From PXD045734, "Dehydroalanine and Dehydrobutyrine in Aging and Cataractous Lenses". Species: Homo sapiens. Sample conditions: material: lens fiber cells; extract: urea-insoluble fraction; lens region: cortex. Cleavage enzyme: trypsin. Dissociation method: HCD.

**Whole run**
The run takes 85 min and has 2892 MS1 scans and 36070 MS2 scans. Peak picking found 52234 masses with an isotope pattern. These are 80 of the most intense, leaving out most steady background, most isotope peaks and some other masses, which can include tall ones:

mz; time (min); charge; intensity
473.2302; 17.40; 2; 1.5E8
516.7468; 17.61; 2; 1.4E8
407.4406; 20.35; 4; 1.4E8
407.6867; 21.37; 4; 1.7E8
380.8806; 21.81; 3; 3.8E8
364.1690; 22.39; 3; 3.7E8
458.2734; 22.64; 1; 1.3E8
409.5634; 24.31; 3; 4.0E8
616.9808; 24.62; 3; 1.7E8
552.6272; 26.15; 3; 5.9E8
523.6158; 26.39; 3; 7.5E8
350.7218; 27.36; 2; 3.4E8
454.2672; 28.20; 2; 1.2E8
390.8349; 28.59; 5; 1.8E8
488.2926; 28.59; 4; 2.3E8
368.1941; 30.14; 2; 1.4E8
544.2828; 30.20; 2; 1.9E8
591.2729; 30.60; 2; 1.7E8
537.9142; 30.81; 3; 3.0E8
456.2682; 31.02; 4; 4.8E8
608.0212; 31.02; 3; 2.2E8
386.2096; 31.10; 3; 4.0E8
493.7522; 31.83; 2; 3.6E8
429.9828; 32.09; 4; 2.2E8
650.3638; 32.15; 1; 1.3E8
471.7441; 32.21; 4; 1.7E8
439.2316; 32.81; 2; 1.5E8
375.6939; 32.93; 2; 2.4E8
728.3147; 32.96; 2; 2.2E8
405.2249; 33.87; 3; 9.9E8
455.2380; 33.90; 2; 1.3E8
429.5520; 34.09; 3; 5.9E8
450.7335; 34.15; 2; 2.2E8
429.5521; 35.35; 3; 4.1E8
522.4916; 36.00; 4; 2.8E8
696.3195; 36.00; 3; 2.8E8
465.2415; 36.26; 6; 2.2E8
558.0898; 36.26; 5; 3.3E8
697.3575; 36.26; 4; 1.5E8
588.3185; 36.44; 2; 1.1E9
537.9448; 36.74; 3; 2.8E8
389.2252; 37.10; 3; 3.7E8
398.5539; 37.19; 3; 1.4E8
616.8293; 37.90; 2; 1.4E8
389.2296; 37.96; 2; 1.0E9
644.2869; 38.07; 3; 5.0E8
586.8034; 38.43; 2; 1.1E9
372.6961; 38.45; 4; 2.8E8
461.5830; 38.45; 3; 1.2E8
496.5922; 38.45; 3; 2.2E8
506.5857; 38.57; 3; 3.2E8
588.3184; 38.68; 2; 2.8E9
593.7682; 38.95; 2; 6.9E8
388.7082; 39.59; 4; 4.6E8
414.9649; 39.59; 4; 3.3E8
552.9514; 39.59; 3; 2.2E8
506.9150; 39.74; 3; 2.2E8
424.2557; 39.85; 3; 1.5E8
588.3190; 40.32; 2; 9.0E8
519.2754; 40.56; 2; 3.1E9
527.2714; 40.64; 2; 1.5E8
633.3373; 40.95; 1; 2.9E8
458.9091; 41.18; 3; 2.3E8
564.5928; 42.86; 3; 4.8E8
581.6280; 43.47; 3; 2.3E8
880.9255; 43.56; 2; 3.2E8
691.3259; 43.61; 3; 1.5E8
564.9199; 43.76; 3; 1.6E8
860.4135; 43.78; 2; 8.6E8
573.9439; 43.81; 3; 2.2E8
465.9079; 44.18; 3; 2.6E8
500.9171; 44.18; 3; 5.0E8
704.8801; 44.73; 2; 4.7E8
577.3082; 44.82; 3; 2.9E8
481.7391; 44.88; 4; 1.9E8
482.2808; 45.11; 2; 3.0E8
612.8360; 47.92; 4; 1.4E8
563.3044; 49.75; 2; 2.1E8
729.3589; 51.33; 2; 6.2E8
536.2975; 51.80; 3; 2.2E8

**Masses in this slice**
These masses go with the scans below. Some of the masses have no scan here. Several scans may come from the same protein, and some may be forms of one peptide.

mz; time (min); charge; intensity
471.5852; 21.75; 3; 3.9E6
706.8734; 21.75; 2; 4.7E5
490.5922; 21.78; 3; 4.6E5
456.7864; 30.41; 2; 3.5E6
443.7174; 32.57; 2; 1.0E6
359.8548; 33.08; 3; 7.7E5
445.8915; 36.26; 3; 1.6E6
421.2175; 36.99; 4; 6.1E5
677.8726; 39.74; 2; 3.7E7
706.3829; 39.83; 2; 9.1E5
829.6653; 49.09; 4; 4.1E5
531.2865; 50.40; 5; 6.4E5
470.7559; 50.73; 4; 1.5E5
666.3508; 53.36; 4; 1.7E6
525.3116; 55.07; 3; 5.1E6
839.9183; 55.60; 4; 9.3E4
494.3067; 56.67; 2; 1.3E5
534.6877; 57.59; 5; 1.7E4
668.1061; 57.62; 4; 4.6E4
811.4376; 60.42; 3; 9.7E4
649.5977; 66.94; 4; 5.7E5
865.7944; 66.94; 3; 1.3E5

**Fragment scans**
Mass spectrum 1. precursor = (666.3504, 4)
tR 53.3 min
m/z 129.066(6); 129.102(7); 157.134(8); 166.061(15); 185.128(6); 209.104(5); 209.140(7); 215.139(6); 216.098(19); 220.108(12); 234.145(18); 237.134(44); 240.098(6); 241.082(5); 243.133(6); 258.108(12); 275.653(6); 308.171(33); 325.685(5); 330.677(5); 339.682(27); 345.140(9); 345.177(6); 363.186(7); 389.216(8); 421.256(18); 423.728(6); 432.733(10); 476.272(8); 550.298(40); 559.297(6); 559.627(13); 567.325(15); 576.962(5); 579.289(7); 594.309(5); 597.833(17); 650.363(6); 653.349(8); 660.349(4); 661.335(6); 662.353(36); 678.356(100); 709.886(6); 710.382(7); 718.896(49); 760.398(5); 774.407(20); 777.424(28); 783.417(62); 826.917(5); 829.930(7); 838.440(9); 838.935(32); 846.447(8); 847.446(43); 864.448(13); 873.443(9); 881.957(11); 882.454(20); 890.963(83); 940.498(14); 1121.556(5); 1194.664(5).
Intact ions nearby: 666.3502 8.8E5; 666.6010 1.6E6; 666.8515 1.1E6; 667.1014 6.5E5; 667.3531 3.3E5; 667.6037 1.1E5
Fragment matches:
ion	m/z
y2	234.145
y3	363.186
y4	476.272
b2	237.134
b3	308.171
b4	421.256
b5	550.298
b5(2+)	275.653
b6	678.356
b6(2+)	339.682
b7	777.424
b7(2+)	389.216
b8(2+)	432.733
b10	1121.556
y1-H2O	129.102
y3-H2O	345.177
y13-H2O(2+)	826.917
b6-H2O	660.349
b6-NH3	661.335
b6-H2O(2+)	330.677
b7-NH3	760.398
b8-H2O	846.447
b8-H2O(2+)	423.728
a2	209.140
a6	650.363
internal AL-CO	157.134
internal AL	185.128
internal HA	209.104
internal LE-CO	215.139
internal SQ	216.098
internal EQ-H2O	240.098
internal LE	243.133
internal EQ	258.108
internal SQE	345.140
Assignment: VHALEQVSQELETQLRMH[+57.0215]LESK (confidence 45%); VHALEQVSQELE[+57.0215]TQLRMHLESK (confidence 15%); VHALEQVSQELETQLRM[+57.0215]HLESK (confidence 10%); VHALEQVSQE[+57.0215]LETQLRMHLESK (confidence 5%)
The peaks do not settle the modification site.

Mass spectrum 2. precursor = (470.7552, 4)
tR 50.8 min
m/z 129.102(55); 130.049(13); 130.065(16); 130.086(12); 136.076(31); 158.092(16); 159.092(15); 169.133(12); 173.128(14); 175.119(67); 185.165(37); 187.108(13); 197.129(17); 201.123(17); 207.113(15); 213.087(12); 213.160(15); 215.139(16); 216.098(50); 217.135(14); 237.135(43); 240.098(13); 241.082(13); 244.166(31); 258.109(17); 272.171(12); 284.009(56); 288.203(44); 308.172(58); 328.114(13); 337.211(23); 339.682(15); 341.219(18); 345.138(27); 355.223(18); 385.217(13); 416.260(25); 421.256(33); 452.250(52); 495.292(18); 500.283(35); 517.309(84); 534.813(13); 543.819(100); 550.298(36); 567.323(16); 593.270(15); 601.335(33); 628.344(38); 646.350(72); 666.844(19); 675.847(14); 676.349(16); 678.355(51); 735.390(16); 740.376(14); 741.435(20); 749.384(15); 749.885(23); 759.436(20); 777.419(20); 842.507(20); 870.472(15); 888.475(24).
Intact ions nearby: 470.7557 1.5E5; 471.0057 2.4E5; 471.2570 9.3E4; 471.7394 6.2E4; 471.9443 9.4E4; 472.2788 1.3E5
Fragment matches:
ion	m/z
y1	175.119
y2	288.203
y3	416.260
y4	517.309
y5	646.350
y6	759.436
y7	888.475
b2	237.135
b3	308.172
b4	421.256
b5	550.298
b6	678.355
b6(2+)	339.682
b7	777.419
y1-NH3	158.092
y4-NH3	500.283
y5-H2O	628.344
y7-H2O	870.472
internal VS	187.108
internal SQ	216.098
internal EQ-H2O	240.098
internal EQ	258.109
internal SQE	345.138
Assignment: VHALEQVSQELETQLR (confidence 99%)

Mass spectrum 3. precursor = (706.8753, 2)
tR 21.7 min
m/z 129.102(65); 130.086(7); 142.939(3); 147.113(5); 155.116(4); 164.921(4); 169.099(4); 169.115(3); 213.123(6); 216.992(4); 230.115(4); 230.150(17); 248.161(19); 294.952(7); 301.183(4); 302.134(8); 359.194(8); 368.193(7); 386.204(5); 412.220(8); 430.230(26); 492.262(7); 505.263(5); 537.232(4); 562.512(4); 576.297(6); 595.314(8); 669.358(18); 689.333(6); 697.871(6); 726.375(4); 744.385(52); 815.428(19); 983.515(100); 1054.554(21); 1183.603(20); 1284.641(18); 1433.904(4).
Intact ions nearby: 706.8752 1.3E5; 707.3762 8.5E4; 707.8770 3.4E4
Fragment matches:
ion	m/z
y1	147.113
y2	248.161
y4	505.263
y5	576.297
y7	744.385
y8	815.428
y10	983.515
y10(2+)	492.262
y11	1054.554
y12	1183.603
y13	1284.641
b2	230.150
b3	359.194
b4	430.230
b7	669.358
y1-H2O	129.102
y1-NH3	130.086
y7-H2O	726.375
b2-NH3	213.123
b4-H2O	412.220
prec-H2O(2+)	697.871
internal AP	169.099
internal TEA	302.134
internal PAAQ	368.193
Assignment: KTEAPAAPAAQETK (confidence 99%)

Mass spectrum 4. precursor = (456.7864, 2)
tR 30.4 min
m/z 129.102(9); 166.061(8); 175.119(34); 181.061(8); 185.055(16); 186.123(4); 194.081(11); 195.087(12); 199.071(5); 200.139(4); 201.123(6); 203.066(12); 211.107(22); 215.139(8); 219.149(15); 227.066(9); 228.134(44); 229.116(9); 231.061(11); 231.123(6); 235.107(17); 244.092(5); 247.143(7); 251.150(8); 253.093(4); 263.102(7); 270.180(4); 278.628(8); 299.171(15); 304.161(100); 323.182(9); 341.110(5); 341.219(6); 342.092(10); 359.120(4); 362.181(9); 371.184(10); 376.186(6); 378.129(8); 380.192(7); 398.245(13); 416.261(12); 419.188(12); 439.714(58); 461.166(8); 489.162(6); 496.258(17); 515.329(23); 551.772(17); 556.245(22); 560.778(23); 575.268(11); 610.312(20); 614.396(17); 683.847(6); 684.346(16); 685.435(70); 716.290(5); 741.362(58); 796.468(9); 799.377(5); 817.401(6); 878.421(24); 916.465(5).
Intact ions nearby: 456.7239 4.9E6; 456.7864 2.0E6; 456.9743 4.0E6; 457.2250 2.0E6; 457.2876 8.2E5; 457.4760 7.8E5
Fragment matches:
ion	m/z
y1	175.119
y4	416.261
y5	515.329
y6	614.396
y7	685.435
b2	228.134
b3	299.171
y8-NH3	796.468
b2-NH3	211.107
a2	200.139
internal AVV	270.180
internal AVVA	341.219
Assignment: VQAVVAVAR (confidence 99%)

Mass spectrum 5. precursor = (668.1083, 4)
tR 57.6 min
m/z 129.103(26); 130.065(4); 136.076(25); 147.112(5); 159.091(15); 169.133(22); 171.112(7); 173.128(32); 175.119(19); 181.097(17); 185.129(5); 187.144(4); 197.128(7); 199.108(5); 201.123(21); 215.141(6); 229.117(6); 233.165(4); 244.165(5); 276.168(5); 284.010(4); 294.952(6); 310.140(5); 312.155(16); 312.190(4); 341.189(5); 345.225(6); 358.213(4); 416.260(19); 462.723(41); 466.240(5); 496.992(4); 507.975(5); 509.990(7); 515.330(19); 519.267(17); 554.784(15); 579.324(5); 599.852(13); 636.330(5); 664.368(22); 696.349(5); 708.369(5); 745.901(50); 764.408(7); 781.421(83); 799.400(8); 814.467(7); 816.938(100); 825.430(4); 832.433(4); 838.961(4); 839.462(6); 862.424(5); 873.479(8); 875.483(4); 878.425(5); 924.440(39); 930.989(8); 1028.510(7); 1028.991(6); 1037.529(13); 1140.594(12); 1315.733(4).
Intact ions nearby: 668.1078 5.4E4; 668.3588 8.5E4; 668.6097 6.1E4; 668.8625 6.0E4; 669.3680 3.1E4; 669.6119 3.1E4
Relative to scan 4, this peptide measures about 1756.85 Da heavier. The peaks in common include scan 4's y1, y4 and y5.
Fragment matches:
ion	m/z
y1	175.119
y3	345.225
y4	416.260
y5	515.330
y8	814.467
y11(2+)	599.852
y12(2+)	664.368
y13(2+)	745.901
y14(2+)	781.421
y15(2+)	816.938
y16(2+)	873.479
y17(2+)	930.989
b4	466.240
b5	579.324
b6	708.369
b8	924.440
b8(2+)	462.723
b9	1037.529
b9(2+)	519.267
b10(2+)	554.784
b18(2+)	1028.510
b23(3+)	832.433
internal AV	171.112
internal AI	185.129
internal DI-CO	201.123
internal DI	229.117
imm. Y	136.076
Assignment: KHEAIETDIAAYEERVQ[+0.9840]AVVAVAR (confidence 95%)

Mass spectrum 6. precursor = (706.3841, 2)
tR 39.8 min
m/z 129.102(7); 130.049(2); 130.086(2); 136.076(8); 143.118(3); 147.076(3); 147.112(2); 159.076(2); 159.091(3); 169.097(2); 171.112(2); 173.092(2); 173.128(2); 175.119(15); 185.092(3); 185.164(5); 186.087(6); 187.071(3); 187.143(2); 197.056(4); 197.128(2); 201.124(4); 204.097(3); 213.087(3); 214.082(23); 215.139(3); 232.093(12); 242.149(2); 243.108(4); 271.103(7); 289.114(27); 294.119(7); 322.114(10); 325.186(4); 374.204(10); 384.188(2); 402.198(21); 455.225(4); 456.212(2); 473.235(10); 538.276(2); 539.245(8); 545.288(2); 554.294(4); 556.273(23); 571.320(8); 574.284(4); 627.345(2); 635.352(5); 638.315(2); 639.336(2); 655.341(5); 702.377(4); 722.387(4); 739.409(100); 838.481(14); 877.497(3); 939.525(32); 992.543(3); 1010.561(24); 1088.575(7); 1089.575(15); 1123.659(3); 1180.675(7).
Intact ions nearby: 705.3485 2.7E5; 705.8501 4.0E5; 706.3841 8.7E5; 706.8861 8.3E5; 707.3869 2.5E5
Fragment matches:
ion	m/z
y1	175.119
y5	571.320
y7	739.409
y8	838.481
y9	939.525
y10	1010.561
y12	1180.675
b2	232.093
b3	289.114
b4	402.198
b5	473.235
b6	574.284
y5-NH3	554.294
y7-NH3	722.387
y10-H2O	992.543
b2-H2O	214.082
b3-H2O	271.103
b4-H2O	384.188
b5-H2O	455.225
b6-H2O	556.273
b7-H2O	655.341
a2	204.097
a4	374.204
internal GL-CO	143.118
internal PA	169.097
internal GL	171.112
internal AT	173.092
internal TV-CO	173.128
internal VP	197.128
internal TV	201.124
internal GLA	242.149
Assignment: [+57.0215]-SSGLATVPAPGLER (confidence 70%)

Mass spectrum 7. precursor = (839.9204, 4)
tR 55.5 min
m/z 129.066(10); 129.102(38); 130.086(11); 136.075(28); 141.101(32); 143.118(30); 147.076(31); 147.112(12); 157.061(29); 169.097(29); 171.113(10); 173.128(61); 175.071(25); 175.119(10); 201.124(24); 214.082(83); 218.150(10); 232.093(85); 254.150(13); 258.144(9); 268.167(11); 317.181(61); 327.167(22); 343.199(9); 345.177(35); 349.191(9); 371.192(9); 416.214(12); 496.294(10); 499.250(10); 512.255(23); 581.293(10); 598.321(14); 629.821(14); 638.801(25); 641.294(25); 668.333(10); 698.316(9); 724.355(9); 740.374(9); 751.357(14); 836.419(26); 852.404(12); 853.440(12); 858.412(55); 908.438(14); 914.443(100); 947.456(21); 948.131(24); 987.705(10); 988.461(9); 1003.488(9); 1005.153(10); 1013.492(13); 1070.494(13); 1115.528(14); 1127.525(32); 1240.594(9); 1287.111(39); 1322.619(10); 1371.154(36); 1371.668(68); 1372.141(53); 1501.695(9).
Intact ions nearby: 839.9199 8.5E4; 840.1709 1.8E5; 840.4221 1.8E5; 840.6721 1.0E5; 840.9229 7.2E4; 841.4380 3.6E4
Fragment matches:
ion	m/z
y1	147.112
y2	218.150
y3	349.191
y4	512.255
y5	641.294
y6	740.374
y7	853.440
y8	1013.492
y9	1070.494
y10	1127.525
y11	1240.594
y23(2+)	1287.111
y23(3+)	858.412
y24(2+)	1322.619
y25(2+)	1371.154
y25(3+)	914.443
y26(3+)	947.456
b2	175.071
b3	232.093
b4	345.177
b5	416.214
b29(3+)	1003.488
y1-H2O	129.102
y1-NH3	130.086
y2-NH3	201.124
y7-NH3	836.419
b2-H2O	157.061
b3-H2O	214.082
b4-H2O	327.167
b6-H2O	499.250
b7-H2O	598.321
a2	147.076
a4	317.181
internal GA	129.066
internal PA-CO	141.101
internal GL-CO	143.118
internal PA	169.097
internal GL	171.113
internal SGL	258.144
internal VPA	268.167
internal GLAT	343.199
internal PGLERD	668.333
imm. Y	136.075
Assignment: SSGLATVPAPGLERDH[+57.0215]GAVEDLGGC[+57.0215]LVEYMAK (confidence 35%); SSGLATVPAPGLERDHGAVE[+57.0215]DLGGC[+57.0215]LVEYMAK (confidence 10%); SSGLATVPAPGLE[+57.0215]RDHGAVEDLGGC[+57.0215]LVEYMAK (confidence 10%); SSGLATVPAPGLERDHGAVED[+57.0215]LGGC[+57.0215]LVEYMAK (confidence 10%)
The peaks do not settle the modification site.

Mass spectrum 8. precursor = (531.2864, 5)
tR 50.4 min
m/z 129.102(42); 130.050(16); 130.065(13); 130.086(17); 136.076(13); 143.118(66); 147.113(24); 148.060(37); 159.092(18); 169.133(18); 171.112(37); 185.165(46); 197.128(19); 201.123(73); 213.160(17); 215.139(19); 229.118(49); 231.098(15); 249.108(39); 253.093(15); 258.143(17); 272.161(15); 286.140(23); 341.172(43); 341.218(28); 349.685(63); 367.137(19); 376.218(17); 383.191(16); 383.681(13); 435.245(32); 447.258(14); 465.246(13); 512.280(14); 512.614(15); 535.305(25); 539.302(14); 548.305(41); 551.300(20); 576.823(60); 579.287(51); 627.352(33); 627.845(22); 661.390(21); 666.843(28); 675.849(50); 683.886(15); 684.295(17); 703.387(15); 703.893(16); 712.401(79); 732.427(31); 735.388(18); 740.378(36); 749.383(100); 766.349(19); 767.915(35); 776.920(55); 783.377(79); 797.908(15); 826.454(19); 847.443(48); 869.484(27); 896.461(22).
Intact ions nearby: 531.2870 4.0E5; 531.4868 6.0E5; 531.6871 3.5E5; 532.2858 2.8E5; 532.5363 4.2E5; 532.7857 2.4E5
Fragment matches: no ion series assigned
Assignment: no reliable match

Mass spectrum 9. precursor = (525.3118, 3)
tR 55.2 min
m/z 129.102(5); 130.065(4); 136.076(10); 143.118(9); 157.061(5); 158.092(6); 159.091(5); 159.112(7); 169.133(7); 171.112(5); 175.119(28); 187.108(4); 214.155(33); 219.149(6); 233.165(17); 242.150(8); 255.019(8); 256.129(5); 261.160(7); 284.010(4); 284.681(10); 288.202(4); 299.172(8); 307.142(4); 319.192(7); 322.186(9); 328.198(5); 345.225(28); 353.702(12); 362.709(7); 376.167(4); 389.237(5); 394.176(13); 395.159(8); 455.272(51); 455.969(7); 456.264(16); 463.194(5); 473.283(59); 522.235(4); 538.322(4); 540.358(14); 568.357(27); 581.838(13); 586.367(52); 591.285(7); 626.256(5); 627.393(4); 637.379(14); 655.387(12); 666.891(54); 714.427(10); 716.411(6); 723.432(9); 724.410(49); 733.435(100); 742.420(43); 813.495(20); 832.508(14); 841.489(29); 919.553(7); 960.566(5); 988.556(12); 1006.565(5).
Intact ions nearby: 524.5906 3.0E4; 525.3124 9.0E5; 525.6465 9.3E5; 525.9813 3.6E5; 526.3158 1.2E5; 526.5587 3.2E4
Fragment matches:
ion	m/z
y1	175.119
y2	288.202
y3	345.225
y4	473.283
y5	586.367
y6	733.435
y7	832.508
y9	1006.565
b4	455.272
b5	568.357
b5(2+)	284.681
b6	655.387
b6(2+)	328.198
b7	742.420
b8	841.489
b9	988.556
y1-NH3	158.092
y6-NH3	716.411
b6-H2O	637.379
b6-H2O(2+)	319.192
b7-H2O	724.410
b7-H2O(2+)	362.709
a5	540.358
a6	627.393
a7	714.427
a8	813.495
a9	960.566
internal LG-CO	143.118
internal SV-CO	159.112
internal LG	171.112
internal SV	187.108
internal LQ-CO	214.155
internal FL-CO	233.165
internal LQ	242.150
internal FL	261.160
internal LQG	299.172
Assignment: [+57.0215]-RALGISSVFLQGLR (confidence 65%)

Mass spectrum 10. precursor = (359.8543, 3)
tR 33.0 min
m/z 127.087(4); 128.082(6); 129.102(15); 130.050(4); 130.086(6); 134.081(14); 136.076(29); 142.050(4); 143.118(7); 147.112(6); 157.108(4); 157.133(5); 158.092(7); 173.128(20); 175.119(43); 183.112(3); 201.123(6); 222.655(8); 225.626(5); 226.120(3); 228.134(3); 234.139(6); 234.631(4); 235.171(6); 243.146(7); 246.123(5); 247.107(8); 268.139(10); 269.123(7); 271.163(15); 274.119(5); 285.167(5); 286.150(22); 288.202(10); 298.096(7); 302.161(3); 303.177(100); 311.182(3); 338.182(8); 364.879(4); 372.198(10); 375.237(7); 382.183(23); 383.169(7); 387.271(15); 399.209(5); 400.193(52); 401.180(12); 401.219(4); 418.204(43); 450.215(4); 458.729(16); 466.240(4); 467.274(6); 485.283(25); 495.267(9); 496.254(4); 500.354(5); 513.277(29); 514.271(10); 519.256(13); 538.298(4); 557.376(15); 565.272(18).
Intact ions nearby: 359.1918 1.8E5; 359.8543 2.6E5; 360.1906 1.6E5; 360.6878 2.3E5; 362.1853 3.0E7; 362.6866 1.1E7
Fragment matches:
ion	m/z
y1	175.119
y2	303.177
y3	418.204
y4	565.272
b2	286.150
b3	400.193
b4	513.277
y1-H2O	157.108
y1-NH3	158.092
y2-H2O	285.167
y3-NH3	401.180
y7-NH3(2+)	466.240
b2-H2O	268.139
b2-NH3	269.123
b3-H2O	382.183
b3-NH3	383.169
b4-H2O	495.267
b4-NH3	496.254
a3	372.198
a4	485.283
internal NI	228.134
Assignment: ERNIFDQR (confidence 99%)

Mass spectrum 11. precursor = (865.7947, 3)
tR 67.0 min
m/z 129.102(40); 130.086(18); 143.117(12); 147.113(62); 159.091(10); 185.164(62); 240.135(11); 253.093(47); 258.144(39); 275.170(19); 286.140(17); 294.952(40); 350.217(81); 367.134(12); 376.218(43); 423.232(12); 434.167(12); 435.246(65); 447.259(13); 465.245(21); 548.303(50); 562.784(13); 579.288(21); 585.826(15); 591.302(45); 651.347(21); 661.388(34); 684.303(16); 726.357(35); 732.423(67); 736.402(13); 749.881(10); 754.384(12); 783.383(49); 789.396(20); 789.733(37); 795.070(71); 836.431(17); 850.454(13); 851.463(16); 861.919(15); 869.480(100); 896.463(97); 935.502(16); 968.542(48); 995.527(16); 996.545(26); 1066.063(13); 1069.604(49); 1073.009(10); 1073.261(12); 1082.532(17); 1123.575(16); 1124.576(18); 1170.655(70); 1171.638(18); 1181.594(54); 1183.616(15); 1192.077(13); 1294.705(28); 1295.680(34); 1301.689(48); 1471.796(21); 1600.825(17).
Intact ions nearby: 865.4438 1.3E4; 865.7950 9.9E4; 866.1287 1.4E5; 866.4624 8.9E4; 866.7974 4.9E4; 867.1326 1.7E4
Fragment matches:
ion	m/z
y1	147.113
y2	275.170
y3	376.218
y4	447.259
y5	548.303
y6	661.388
y7	732.423
y8	869.480
y8(2+)	435.246
y9	968.542
y10	1069.604
y11	1170.655
y11(2+)	585.826
y12	1301.689
y12(2+)	651.347
y14	1471.796
y14(2+)	736.402
y15	1600.825
y16(2+)	850.454
y18(2+)	935.502
y20(2+)	1066.063
y21(2+)	1123.575
y22(3+)	795.070
b3	350.217
b4	465.245
b5	579.288
b6	726.357
b7	783.383
b8	896.463
b9	995.527
b10	1124.576
b10(2+)	562.784
b11	1181.594
b11(2+)	591.302
y1-H2O	129.102
y1-NH3	130.086
y2-NH3	258.144
y8-H2O	851.463
a2	185.164
internal HD	253.093
internal VEG	286.140
internal HDN	367.134
internal HAIT	423.232
internal DNFG	434.167
Assignment: VIHDNFGIVEGLMTTVHAITATQK (confidence 99%)

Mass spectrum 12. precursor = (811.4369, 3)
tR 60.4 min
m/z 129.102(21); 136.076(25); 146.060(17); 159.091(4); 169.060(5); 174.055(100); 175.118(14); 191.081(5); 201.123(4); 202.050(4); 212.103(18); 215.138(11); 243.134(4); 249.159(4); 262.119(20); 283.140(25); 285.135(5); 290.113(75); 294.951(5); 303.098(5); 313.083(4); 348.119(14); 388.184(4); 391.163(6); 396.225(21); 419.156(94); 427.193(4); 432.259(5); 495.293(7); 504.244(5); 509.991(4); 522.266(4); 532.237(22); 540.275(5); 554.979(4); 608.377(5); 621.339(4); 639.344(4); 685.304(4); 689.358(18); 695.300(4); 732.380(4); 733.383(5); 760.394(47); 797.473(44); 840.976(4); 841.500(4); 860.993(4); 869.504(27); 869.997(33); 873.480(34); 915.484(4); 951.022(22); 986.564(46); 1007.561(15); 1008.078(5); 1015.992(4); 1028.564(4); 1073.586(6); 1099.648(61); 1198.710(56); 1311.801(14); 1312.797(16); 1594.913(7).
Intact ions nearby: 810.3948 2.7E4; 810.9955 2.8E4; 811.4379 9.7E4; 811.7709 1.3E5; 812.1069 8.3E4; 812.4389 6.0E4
Fragment matches:
ion	m/z
y1	175.118
y3	432.259
y5	689.358
y6	760.394
y7	873.480
y8	986.564
y9	1099.648
y10	1198.710
y11	1311.801
y14(2+)	797.473
y15(2+)	840.976
y16(2+)	869.504
y17(2+)	951.022
y18(2+)	1007.561
b2	290.113
b3	419.156
b4	532.237
b5	695.300
y16-NH3(2+)	860.993
a2	262.119
a3	391.163
a4	504.244
internal PN	212.103
internal EL-CO	215.138
internal EL	243.134
internal PNA	283.140
internal W[+31.9898]E	348.119
internal PNAL	396.225
internal PNALV	495.293
internal PNALVL	608.377
imm. Y	136.076
imm. W	159.091
y11 M+1	1312.797
Assignment: AW[+31.9898]ELYGSPNALVLLIAQEKER (confidence 90%)

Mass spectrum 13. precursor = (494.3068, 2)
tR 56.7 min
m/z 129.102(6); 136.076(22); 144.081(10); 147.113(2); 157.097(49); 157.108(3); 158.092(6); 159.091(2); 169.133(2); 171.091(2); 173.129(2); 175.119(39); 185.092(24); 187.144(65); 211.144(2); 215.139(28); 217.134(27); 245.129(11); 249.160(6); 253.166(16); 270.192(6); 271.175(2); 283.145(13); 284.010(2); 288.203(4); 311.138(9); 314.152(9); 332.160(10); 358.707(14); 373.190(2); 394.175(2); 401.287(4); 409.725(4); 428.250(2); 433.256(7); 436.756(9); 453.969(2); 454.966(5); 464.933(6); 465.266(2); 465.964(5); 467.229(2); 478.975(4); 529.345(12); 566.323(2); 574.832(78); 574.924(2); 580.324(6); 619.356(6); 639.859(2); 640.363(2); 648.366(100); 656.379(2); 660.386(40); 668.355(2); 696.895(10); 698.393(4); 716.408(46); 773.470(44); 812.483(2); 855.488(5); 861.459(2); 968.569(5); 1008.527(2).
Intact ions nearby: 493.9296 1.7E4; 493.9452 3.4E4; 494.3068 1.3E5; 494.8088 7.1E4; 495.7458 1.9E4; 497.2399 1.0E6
Fragment matches:
ion	m/z
y1	175.119
y2	288.203
y3	401.287
y4	529.345
y5	660.386
y6	773.470
b2	215.139
y1-H2O	157.108
y1-NH3	158.092
y2-H2O	270.192
y2-NH3	271.175
a2	187.144
internal IMQ	373.190
Assignment: TLIMQLLR (confidence 99%)

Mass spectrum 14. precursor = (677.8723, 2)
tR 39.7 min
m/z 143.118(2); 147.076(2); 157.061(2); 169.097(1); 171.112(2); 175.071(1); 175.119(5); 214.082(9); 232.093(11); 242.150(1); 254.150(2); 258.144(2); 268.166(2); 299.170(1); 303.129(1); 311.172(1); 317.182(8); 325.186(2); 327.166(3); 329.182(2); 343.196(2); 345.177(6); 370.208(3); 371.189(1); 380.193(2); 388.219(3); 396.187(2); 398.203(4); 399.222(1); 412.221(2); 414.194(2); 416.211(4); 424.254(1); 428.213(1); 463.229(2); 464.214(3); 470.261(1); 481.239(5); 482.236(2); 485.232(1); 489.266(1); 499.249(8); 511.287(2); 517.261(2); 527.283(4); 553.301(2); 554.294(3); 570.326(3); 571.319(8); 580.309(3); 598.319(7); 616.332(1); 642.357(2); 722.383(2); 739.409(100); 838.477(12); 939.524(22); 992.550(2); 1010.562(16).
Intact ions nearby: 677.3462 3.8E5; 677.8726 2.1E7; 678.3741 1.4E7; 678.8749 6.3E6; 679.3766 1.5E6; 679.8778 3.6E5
Fragment matches:
ion	m/z
y1	175.119
y5	571.319
y6	642.357
y7	739.409
y7(2+)	370.208
y8	838.477
y9	939.524
y9(2+)	470.261
y10	1010.562
b2	175.071
b3	232.093
b4	345.177
b5	416.211
b6	517.261
b7	616.332
y5-NH3	554.294
y7-NH3	722.383
y10-H2O	992.550
b2-H2O	157.061
b3-H2O	214.082
b4-H2O	327.166
b5-H2O	398.203
b6-H2O	499.249
b7-H2O	598.319
a2	147.076
a4	317.182
a5	388.219
a6	489.266
internal GL-CO	143.118
internal PA	169.097
internal GL	171.112
internal GLA	242.150
internal SGL	258.144
internal VPA	268.166
internal SGLA	329.182
internal GLAT	343.196
Assignment: SSGLATVPAPGLER (confidence 99%)

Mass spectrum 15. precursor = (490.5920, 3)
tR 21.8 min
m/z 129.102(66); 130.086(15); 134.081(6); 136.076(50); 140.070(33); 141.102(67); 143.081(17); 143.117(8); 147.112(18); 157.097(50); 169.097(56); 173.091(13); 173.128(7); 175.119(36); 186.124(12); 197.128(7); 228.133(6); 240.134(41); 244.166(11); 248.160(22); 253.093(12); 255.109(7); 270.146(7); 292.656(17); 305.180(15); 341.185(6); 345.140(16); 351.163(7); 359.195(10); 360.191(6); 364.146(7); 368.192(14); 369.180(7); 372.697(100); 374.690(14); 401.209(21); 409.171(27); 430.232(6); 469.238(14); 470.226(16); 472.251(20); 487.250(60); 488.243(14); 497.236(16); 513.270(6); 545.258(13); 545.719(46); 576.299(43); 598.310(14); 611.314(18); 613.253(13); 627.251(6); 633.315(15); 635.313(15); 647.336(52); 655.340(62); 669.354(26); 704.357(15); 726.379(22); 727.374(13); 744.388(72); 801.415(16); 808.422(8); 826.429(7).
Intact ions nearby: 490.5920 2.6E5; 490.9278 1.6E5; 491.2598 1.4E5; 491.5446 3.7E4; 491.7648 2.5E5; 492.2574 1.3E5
Relative to scan 3, this peptide measures about 57.02 Da heavier. Shared peaks include that scan's y1, y2, y5 and y7. Moved by the same mass: scan 3's b4 to 487.250, b7 to 726.379.
Fragment matches:
ion	m/z
y1	147.112
y2	248.160
y5	576.299
y6	647.336
y7	744.388
y7(2+)	372.697
b1	186.124
b4	487.250
b5(2+)	292.656
b6	655.340
b7	726.379
y1-H2O	129.102
y1-NH3	130.086
y3-H2O	359.195
b2-NH3	270.146
b4-H2O	469.238
b4-NH3	470.226
internal APA	240.134
internal PAAQ	368.192
internal PAAQE	497.236
Assignment: [+57.0215]-KTEAPAAPAAQETK (confidence 50%); K[+57.0215]TEAPAAPAAQETK (confidence 20%)
The peaks do not settle the modification site.

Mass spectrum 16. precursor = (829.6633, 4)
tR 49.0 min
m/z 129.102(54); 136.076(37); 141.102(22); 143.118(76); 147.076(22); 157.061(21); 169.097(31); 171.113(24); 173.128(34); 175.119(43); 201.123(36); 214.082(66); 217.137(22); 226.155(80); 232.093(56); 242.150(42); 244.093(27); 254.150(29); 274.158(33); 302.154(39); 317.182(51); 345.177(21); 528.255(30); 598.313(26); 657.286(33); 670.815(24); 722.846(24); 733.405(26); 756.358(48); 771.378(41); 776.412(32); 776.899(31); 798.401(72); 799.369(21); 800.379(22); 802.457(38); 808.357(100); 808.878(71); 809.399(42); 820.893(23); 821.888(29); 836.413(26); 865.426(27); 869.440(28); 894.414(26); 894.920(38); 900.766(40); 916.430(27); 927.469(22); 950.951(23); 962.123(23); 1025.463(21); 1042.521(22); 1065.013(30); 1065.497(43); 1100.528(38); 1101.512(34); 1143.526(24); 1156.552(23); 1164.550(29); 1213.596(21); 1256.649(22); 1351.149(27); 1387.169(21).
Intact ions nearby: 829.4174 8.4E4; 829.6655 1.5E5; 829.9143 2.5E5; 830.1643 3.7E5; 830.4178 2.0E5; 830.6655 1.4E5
Fragment matches: no ion series assigned
Assignment: unassigned

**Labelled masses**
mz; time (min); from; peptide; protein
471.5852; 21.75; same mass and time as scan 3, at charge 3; KTEAPAAPAAQETK; BASP1
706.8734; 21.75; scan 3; KTEAPAAPAAQETK; BASP1
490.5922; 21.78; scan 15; [+57.0215]-KTEAPAAPAAQETK (uncertain); BASP1, if the peptide is right
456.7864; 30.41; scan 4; VQAVVAVAR; SPTBN1
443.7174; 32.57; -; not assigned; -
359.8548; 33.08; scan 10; ERNIFDQR; GSS
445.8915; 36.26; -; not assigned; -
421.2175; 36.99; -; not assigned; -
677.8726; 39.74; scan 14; SSGLATVPAPGLER; BFSP2
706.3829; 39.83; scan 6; [+57.0215]-SSGLATVPAPGLER (uncertain); BFSP2, if the peptide is right
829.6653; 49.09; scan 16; not assigned; -
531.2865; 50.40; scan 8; not assigned; -
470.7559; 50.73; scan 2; VHALEQVSQELETQLR; BFSP2
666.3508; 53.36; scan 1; VHALEQVSQELETQLRMH[+57.0215]LESK (only a guess); BFSP2, if the peptide is right
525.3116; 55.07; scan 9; [+57.0215]-RALGISSVFLQGLR (uncertain); BFSP2, if the peptide is right
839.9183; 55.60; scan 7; SSGLATVPAPGLERDH[+57.0215]GAVEDLGGC[+57.0215]LVEYMAK (only a guess); BFSP2, if the peptide is right
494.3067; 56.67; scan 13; TLIMQLLR; YWHAG (or a close relative)
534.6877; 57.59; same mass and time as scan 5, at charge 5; KHEAIETDIAAYEERVQ[+0.9840]AVVAVAR; SPTBN1
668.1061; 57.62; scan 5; KHEAIETDIAAYEERVQ[+0.9840]AVVAVAR; SPTBN1
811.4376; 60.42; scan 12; AW[+31.9898]ELYGSPNALVLLIAQEKER; GSS
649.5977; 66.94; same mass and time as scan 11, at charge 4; VIHDNFGIVEGLMTTVHAITATQK; GAPDH
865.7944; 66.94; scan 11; VIHDNFGIVEGLMTTVHAITATQK; GAPDH

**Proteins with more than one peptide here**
- Scans 2 and 14: 2 peptides of Phakinin (BFSP2, Q13515). These scans cover residues 90-103 and 122-137 of its 415 residues. Scans 1, 6, 7 and 9 may belong here too.
- Scans 4 and 5: 2 peptides of Spectrin beta chain, non-erythrocytic 1 (SPTBN1, Q01082). These scans cover residues 463-486 of its 2364 residues.
- Scans 10 and 12: 2 peptides of Glutathione synthetase (GSS, P48637). These scans cover residues 195-221 of its 474 residues.